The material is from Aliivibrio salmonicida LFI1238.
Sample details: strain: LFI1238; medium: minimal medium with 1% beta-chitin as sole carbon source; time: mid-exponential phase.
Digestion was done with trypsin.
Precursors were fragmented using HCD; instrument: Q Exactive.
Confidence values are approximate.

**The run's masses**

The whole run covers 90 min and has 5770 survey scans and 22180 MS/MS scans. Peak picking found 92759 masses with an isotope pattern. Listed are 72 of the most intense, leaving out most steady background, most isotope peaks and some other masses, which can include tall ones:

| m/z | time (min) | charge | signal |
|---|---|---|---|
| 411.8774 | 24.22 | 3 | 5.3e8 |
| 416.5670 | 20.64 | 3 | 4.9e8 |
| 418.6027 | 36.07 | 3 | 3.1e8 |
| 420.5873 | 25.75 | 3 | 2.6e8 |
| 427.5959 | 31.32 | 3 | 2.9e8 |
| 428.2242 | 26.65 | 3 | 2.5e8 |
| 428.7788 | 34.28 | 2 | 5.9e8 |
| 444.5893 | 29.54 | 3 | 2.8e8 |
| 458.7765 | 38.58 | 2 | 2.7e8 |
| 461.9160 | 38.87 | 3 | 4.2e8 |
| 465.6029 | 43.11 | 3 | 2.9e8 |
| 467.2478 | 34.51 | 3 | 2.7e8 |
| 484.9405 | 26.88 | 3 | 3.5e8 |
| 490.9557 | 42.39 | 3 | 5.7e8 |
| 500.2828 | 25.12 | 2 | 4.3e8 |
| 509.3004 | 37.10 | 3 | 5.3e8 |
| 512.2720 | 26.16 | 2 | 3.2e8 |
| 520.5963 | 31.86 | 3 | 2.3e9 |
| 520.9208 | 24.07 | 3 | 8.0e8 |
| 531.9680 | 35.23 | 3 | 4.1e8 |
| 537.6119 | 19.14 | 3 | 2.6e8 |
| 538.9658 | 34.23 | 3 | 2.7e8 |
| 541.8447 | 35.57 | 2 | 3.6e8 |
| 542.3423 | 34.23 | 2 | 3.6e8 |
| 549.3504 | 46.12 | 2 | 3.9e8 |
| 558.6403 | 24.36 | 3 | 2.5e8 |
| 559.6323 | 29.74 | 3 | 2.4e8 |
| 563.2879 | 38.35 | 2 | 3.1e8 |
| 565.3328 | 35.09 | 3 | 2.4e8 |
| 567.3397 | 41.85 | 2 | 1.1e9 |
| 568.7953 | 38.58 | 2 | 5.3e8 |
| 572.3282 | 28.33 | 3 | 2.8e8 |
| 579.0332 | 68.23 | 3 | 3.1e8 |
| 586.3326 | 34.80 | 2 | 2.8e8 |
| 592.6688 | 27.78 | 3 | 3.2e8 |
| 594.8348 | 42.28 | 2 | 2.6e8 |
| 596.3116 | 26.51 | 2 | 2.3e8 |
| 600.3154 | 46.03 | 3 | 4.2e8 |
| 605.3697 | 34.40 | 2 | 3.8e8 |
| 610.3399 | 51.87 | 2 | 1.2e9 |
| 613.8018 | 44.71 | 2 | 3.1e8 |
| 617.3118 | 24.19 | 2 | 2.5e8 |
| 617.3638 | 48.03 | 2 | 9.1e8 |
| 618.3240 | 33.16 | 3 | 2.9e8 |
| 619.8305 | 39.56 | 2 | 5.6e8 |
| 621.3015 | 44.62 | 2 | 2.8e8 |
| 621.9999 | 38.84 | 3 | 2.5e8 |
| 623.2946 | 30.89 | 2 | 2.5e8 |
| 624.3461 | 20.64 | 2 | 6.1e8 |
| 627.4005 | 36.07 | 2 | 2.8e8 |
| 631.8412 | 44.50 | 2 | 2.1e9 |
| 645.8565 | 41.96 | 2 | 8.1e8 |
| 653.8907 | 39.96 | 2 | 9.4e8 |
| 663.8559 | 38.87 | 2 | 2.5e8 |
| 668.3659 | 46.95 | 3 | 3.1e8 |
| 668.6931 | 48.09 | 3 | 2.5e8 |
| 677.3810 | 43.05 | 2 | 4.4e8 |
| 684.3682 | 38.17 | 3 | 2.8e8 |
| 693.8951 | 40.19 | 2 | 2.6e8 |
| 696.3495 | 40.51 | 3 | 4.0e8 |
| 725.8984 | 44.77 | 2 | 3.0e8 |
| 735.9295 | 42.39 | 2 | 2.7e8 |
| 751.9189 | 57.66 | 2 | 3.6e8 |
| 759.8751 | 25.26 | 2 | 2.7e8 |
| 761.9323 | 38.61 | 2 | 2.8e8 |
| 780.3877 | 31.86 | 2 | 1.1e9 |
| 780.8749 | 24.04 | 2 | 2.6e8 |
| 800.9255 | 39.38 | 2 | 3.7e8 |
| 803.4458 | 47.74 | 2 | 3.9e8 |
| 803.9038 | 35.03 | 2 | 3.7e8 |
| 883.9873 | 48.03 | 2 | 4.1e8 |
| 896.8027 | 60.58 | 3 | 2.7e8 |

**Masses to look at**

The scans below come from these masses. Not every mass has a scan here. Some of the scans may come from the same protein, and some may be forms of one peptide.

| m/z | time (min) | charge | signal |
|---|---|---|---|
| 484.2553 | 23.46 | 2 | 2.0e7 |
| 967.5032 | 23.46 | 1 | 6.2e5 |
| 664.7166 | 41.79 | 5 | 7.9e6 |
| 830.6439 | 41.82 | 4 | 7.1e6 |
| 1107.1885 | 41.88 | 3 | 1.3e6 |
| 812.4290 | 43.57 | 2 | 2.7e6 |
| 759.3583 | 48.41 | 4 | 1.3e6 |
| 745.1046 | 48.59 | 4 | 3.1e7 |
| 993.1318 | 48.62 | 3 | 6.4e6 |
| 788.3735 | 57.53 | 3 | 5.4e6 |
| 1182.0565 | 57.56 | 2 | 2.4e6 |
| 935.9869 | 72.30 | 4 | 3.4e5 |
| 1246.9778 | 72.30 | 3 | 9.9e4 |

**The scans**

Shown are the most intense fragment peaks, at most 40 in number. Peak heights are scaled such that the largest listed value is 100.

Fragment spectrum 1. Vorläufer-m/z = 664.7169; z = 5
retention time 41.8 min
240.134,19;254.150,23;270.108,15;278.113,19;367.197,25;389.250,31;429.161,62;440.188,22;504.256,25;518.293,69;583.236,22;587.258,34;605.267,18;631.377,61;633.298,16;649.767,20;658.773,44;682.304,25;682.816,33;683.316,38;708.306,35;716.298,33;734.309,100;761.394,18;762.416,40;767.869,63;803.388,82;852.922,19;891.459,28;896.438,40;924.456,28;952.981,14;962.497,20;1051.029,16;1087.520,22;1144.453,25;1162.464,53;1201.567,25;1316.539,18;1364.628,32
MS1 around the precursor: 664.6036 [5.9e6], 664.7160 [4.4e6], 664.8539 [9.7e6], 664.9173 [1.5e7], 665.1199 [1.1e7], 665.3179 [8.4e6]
Proposed sequence: EGRDFEPSEDPGVISVAGIYNYYKEHGYK
Confidence: 0.99
Peak labels:
240.134,19 n/a;254.150,23 internal PGV;270.108,15 internal DPG;278.113,19 internal YN;367.197,25 y3;389.250,31 n/a;429.161,62 internal PSED;440.188,22 b4-18;504.256,25 y4;518.293,69 n/a;583.236,22 internal PSEDPG;587.258,34 b5-18;605.267,18 b5;631.377,61 n/a;633.298,16 y5;649.767,20 b12-18^2;658.773,44 b12^2;682.304,25 n/a;682.816,33 y10^2;683.316,38 y10^2+i;708.306,35 b13^2;716.298,33 b6-18;734.309,100 b6;761.394,18 y6;762.416,40 n/a;767.869,63 y12^2;803.388,82 y13^2;852.922,19 y14^2;891.459,28 n/a;896.438,40 y15^2;924.456,28 y7;952.981,14 y16^2;962.497,20 n/a;1051.029,16 n/a;1087.520,22 y8;1144.453,25 b10-18;1162.464,53 b10;1201.567,25 y9;1316.539,18 b12;1364.628,32 y10
Likely co-fragmented peptide: VVVEKPQVEVKDEDVAEMLETLR [z=4] - 389.25 = y3, 518.29 = y4, 631.38 = y5, 762.42 = y6, 891.46 = y7, 962.50 = y8

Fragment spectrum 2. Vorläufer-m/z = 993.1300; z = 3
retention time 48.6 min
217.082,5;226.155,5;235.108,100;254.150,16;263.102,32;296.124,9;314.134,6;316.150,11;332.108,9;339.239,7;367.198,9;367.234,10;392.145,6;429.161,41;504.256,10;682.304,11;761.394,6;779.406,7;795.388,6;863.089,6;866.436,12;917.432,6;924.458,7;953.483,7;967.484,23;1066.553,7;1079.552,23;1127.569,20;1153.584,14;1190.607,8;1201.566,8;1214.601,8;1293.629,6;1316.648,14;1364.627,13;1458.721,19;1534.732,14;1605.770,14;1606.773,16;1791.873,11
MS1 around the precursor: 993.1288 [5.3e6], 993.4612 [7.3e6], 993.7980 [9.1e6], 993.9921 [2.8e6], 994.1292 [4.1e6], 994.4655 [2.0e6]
Compared with scan 1, this peptide measures about 342.18 Da lighter. Shared peaks include that scan's y3, y4, y6, y7, y9 and y10.
Proposed sequence: DFEPSEDPGVISVAGIYNYYKEHGYK
Confidence: 0.90
Peak labels:
217.082,5 internal SE;226.155,5 n/a;235.108,100 a2;254.150,16 internal PGV;263.102,32 b2;296.124,9 internal EPS-18;314.134,6 internal EPS;316.150,11 n/a;332.108,9 internal SED;339.239,7 n/a;367.198,9 y3;367.234,10 internal PGVI;392.145,6 b3;429.161,41 internal PSED;504.256,10 y4;682.304,11 n/a;761.394,6 y6;779.406,7 n/a;795.388,6 n/a;863.089,6 n/a;866.436,12 n/a;917.432,6 n/a;924.458,7 y7;953.483,7 n/a;967.484,23 n/a;1066.553,7 n/a;1079.552,23 y19^2;1127.569,20 n/a;1153.584,14 n/a;1190.607,8 n/a;1201.566,8 y9;1214.601,8 n/a;1293.629,6 y23^2;1316.648,14 n/a;1364.627,13 y10;1458.721,19 n/a;1534.732,14 y12;1605.770,14 y13;1606.773,16 y13+i;1791.873,11 y15
Likely co-fragmented peptide: KAAQILSEEYGVASDVYSVTSFNELTR [z=3] - 779.41 = y6, 866.44 = y7, 967.48 = y8, 1066.55 = y9, 1153.58 = y10, 1190.61 = b11, 1316.65 = y11

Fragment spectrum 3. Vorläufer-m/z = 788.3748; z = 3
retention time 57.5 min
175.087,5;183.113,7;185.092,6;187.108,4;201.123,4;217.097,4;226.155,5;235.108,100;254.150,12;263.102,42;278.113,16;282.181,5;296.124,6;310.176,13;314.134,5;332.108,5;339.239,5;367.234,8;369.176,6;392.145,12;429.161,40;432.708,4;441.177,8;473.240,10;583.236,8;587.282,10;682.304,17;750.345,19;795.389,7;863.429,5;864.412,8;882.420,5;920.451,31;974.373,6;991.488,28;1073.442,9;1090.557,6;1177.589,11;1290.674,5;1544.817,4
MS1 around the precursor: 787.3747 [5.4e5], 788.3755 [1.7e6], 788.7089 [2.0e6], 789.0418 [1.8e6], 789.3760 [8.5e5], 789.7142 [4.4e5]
Compared with scan 2, the neutral mass is about 614.27 Da lighter. Shared peaks include scan 2's b2 and b3. Shifted by that mass: scan 2's y10 to 750.35 (y5 here), y12 to 920.45 (y7 here), y13 to 991.49 (y8 here), y15 to 1177.59 (y10 here).
Proposed sequence: DFEPSEDPGVISVAGIYNYYK
Confidence: 0.99
Peak labels:
175.087,5 n/a;183.113,7 internal IS-18;185.092,6 internal PS;187.108,4 internal SV;201.123,4 internal IS;217.097,4 n/a;226.155,5 n/a;235.108,100 a2;254.150,12 internal PGV;263.102,42 b2;278.113,16 internal YN;282.181,5 n/a;296.124,6 internal EPS-18;310.176,13 y2;314.134,5 internal EPS;332.108,5 internal SED;339.239,5 n/a;367.234,8 internal PGVI;369.176,6 internal DPGV;392.145,12 b3;429.161,40 internal PSED;432.708,4 n/a;441.177,8 internal YNY;473.240,10 y3;583.236,8 internal PSEDPG;587.282,10 y4;682.304,17 n/a;750.345,19 y5;795.389,7 n/a;863.429,5 y6;864.412,8 n/a;882.420,5 n/a;920.451,31 y7;974.373,6 b9;991.488,28 y8;1073.442,9 b10;1090.557,6 y9;1177.589,11 y10;1290.674,5 y11;1544.817,4 n/a

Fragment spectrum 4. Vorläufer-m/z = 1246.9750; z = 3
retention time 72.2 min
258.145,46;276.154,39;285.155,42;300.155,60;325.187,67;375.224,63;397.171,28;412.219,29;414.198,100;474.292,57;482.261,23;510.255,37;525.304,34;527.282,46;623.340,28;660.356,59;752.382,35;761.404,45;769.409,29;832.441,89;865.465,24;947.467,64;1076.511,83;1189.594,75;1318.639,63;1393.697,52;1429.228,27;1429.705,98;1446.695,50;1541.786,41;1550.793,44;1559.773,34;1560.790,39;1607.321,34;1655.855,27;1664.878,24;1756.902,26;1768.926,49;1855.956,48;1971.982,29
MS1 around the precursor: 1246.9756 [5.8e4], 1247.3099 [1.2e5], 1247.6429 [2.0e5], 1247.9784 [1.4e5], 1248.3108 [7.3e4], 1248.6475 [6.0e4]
Proposed sequence: NIGEILELAGC[Carbamidomethyl]DRLTISPNLLQELEDATGEVVEK
Confidence: 0.99
Peak labels:
258.145,46 y2-18;276.154,39 y2;285.155,42 b3;300.155,60 internal IGE;325.187,67 internal PNL;375.224,63 y3;397.171,28 b4-17;412.219,29 internal ISPN;414.198,100 b4;474.292,57 y4;482.261,23 n/a;510.255,37 b5-17;525.304,34 n/a;527.282,46 b5;623.340,28 b6-17;660.356,59 y6;752.382,35 b7-17;761.404,45 y7;769.409,29 b7;832.441,89 y8;865.465,24 b8-17;947.467,64 y9;1076.511,83 y10;1189.594,75 y11;1318.639,63 y12;1393.697,52 y25^2;1429.228,27 y26^2;1429.705,98 n/a;1446.695,50 y13;1541.786,41 n/a;1550.793,44 n/a;1559.773,34 y14;1560.790,39 y14+i;1607.321,34 n/a;1655.855,27 b15;1664.878,24 n/a;1756.902,26 n/a;1768.926,49 b16;1855.956,48 b17;1971.982,29 n/a

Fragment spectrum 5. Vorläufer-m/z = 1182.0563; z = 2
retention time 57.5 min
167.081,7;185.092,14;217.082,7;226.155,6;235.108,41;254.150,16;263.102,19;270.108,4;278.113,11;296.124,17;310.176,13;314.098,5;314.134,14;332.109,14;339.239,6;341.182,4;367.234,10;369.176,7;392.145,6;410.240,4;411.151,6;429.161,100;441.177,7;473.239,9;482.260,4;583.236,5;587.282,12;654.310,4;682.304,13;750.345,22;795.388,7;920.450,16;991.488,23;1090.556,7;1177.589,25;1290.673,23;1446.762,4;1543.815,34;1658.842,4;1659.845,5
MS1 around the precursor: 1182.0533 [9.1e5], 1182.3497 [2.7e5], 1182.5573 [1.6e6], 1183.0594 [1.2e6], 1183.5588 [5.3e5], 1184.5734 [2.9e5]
The same neutral mass as scan 3, in a different charge state and at about the same time. The peaks in common include scan 3's y3, y4, y5, y7, y8, y9, y10 and y11.
Proposed sequence: DFEPSEDPGVISVAGIYNYYK
Confidence: 0.99
Peak labels:
167.081,7 internal PS-18;185.092,14 internal PS;217.082,7 internal SE;226.155,6 n/a;235.108,41 a2;254.150,16 internal PGV;263.102,19 b2;270.108,4 internal DPG;278.113,11 internal YN;296.124,17 internal EPS-18;310.176,13 y2;314.098,5 internal SED-18;314.134,14 internal EPS;332.109,14 internal SED;339.239,6 n/a;341.182,4 n/a;367.234,10 internal PGVI;369.176,7 internal DPGV;392.145,6 b3;410.240,4 n/a;411.151,6 n/a;429.161,100 internal PSED;441.177,7 internal YNY;473.239,9 y3;482.260,4 n/a;583.236,5 internal PSEDPG;587.282,12 y4;654.310,4 n/a;682.304,13 n/a;750.345,22 y5;795.388,7 n/a;920.450,16 y7;991.488,23 y8;1090.556,7 y9;1177.589,25 y10;1290.673,23 y11;1446.762,4 y13;1543.815,34 y14;1658.842,4 y15;1659.845,5 y15+i

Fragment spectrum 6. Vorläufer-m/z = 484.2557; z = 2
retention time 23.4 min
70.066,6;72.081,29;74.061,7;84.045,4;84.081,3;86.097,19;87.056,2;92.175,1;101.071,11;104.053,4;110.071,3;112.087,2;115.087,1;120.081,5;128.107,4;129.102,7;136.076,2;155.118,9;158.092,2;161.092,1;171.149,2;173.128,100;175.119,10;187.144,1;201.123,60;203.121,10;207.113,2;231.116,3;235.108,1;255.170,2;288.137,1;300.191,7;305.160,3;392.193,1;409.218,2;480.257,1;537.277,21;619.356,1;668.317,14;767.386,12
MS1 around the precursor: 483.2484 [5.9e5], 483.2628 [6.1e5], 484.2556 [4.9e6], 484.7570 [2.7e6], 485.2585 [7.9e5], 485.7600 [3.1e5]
Proposed sequence: TVVMGASFR
Confidence: 0.99
Peak labels:
70.066,6 n/a;72.081,29 Imm-V;74.061,7 a1;84.045,4 n/a;84.081,3 n/a;86.097,19 n/a;87.056,2 n/a;92.175,1 n/a;101.071,11 n/a;104.053,4 Imm-M;110.071,3 n/a;112.087,2 Imm-R-17;115.087,1 n/a;120.081,5 Imm-F;128.107,4 n/a;129.102,7 n/a;136.076,2 n/a;155.118,9 n/a;158.092,2 y1-17;161.092,1 n/a;171.149,2 n/a;173.128,100 a2;175.119,10 y1;187.144,1 n/a;201.123,60 b2;203.121,10 internal VM-28;207.113,2 internal SF-28;231.116,3 internal VM;235.108,1 internal SF;255.170,2 n/a;288.137,1 internal VMG;300.191,7 b3;305.160,3 y2-17;392.193,1 y3-17;409.218,2 y3;480.257,1 y4;537.277,21 y5;619.356,1 n/a;668.317,14 y6;767.386,12 y7

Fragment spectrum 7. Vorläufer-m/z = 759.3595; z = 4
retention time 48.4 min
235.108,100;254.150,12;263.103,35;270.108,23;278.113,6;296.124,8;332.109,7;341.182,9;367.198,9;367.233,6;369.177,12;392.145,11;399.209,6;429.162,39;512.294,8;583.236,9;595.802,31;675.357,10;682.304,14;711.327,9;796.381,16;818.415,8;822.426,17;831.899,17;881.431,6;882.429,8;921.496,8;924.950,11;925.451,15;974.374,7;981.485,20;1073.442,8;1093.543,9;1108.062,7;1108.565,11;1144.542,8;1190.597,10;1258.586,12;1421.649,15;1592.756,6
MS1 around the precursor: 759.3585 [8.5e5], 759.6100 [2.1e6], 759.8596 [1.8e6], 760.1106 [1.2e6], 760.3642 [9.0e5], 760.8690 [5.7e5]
Proposed sequence: DFEPSEDPGVISVAGIYNYYK[Carbamidomethyl]EHGYK
Confidence: 0.40
Runners-up: DFEPSEDPGVISVAGIYNYYKEH[Carbamidomethyl]GYK, 0.30; DFEPSEDPGVISVAGIYNYYKE[Carbamidomethyl]HGYK, 0.05; none of these, 0.25
Positional isomers that this scan does not fully resolve.
Peak labels, taking the likeliest candidate:
235.108,100 a2;254.150,12 internal PGV;263.103,35 b2;270.108,23 internal DPG;278.113,6 internal YN;296.124,8 n/a;332.109,7 internal SED;341.182,9 n/a;367.198,9 y3;367.233,6 internal PGVI;369.177,12 internal DPGV;392.145,11 b3;399.209,6 n/a;429.162,39 internal PSED;512.294,8 n/a;583.236,9 internal PSEDPG;595.802,31 n/a;675.357,10 n/a;682.304,14 n/a;711.327,9 y10^2;796.381,16 y12^2;818.415,8 y6;822.426,17 n/a;831.899,17 y13^2;881.431,6 y14^2;882.429,8 n/a;921.496,8 n/a;924.950,11 y15^2;925.451,15 y15^2+i;974.374,7 b9;981.485,20 y7;1073.442,8 b10;1093.543,9 n/a;1108.062,7 y19^2;1108.565,11 y19^2+i;1144.542,8 y8;1190.597,10 n/a;1258.586,12 y9;1421.649,15 y10;1592.756,6 n/a

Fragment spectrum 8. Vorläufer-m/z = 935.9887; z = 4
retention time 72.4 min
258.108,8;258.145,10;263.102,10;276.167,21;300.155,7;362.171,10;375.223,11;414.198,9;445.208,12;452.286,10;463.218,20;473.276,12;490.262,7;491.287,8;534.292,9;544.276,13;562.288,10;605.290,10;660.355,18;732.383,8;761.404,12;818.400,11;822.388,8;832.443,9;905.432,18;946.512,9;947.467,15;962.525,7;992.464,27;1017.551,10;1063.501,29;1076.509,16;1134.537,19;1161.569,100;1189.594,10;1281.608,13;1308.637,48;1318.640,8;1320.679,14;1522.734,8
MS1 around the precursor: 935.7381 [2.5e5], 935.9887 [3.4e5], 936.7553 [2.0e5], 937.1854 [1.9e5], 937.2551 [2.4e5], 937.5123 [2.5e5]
Proposed sequence: NIGEILELAGC[Carbamidomethyl]DRLTISPNLLQELEDATGEVVEK at M+2
Confidence: 0.85
Runners-up: none of these, 0.15
Peak labels:
258.108,8 n/a;258.145,10 y2-18;263.102,10 n/a;276.167,21 n/a;300.155,7 n/a;362.171,10 n/a;375.223,11 y3;414.198,9 b4;445.208,12 n/a;452.286,10 n/a;463.218,20 n/a;473.276,12 n/a;490.262,7 n/a;491.287,8 n/a;534.292,9 n/a;544.276,13 n/a;562.288,10 n/a;605.290,10 n/a;660.355,18 y6;732.383,8 n/a;761.404,12 y7;818.400,11 n/a;822.388,8 n/a;832.443,9 y8;905.432,18 n/a;946.512,9 n/a;947.467,15 y9;962.525,7 n/a;992.464,27 n/a;1017.551,10 n/a;1063.501,29 n/a;1076.509,16 y10;1134.537,19 n/a;1161.569,100 n/a;1189.594,10 y11;1281.608,13 n/a;1308.637,48 n/a;1318.640,8 y12;1320.679,14 n/a;1522.734,8 n/a

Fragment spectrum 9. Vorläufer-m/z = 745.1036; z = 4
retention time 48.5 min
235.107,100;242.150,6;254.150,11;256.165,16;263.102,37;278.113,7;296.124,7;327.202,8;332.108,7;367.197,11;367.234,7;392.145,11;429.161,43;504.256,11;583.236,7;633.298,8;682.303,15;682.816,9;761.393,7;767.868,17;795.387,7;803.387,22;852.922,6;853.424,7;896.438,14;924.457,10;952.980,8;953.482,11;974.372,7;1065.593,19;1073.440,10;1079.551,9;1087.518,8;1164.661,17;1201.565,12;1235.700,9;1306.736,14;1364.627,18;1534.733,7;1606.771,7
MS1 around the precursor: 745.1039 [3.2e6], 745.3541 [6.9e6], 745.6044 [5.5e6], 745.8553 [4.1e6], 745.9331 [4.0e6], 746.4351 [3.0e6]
Same neutral mass as scan 2, at another charge and at about the same time. Recurring here: scan 2's y3, y4, y6, y7, y9, y10, y12 and y19^2.
Proposed sequence: DFEPSEDPGVISVAGIYNYYKEHGYK
Confidence: 0.99
Peak labels:
235.107,100 a2;242.150,6 internal AGI;254.150,11 internal PGV;256.165,16 n/a;263.102,37 b2;278.113,7 internal YN;296.124,7 n/a;327.202,8 n/a;332.108,7 internal SED;367.197,11 y3;367.234,7 internal PGVI;392.145,11 b3;429.161,43 internal PSED;504.256,11 y4;583.236,7 internal PSEDPG;633.298,8 y5;682.303,15 n/a;682.816,9 y10^2;761.393,7 y6;767.868,17 y12^2;795.387,7 n/a;803.387,22 y13^2;852.922,6 y14^2;853.424,7 y14^2+i;896.438,14 y15^2;924.457,10 y7;952.980,8 y16^2;953.482,11 y16^2+i;974.372,7 b9;1065.593,19 n/a;1073.440,10 b10;1079.551,9 y19^2;1087.518,8 y8;1164.661,17 n/a;1201.565,12 y9;1235.700,9 n/a;1306.736,14 n/a;1364.627,18 y10;1534.733,7 y12;1606.771,7 n/a

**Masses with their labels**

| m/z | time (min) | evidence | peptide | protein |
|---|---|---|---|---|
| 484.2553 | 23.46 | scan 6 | TVVMGASFR | tal |
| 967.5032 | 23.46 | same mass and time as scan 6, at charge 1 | TVVMGASFR | tal |
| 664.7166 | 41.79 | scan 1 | EGRDFEPSEDPGVISVAGIYNYYKEHGYK | tal |
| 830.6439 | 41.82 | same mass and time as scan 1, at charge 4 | EGRDFEPSEDPGVISVAGIYNYYKEHGYK | tal |
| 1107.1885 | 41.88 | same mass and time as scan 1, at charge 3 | EGRDFEPSEDPGVISVAGIYNYYKEHGYK | tal |
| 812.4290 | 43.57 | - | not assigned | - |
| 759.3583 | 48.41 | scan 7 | DFEPSEDPGVISVAGIYNYYK[Carbamidomethyl]EHGYK (only a guess) | tal, if the peptide is right |
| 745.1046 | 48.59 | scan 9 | DFEPSEDPGVISVAGIYNYYKEHGYK | tal |
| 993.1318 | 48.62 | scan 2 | DFEPSEDPGVISVAGIYNYYKEHGYK | tal |
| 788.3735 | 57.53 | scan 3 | DFEPSEDPGVISVAGIYNYYK | tal |
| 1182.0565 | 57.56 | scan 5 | DFEPSEDPGVISVAGIYNYYK | tal |
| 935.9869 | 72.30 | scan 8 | NIGEILELAGC[Carbamidomethyl]DRLTISPNLLQELEDATGEVVEK at M+2 | tal |
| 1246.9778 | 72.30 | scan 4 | NIGEILELAGC[Carbamidomethyl]DRLTISPNLLQELEDATGEVVEK | tal |

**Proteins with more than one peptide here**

- Scans 1, 2, 3, 4, 5, 6, 8 and 9: 5 peptides of Transaldolase (tal, B6ERE2). These scans cover residues 190-261 of its 316 residues. Scan 7 may belong here too.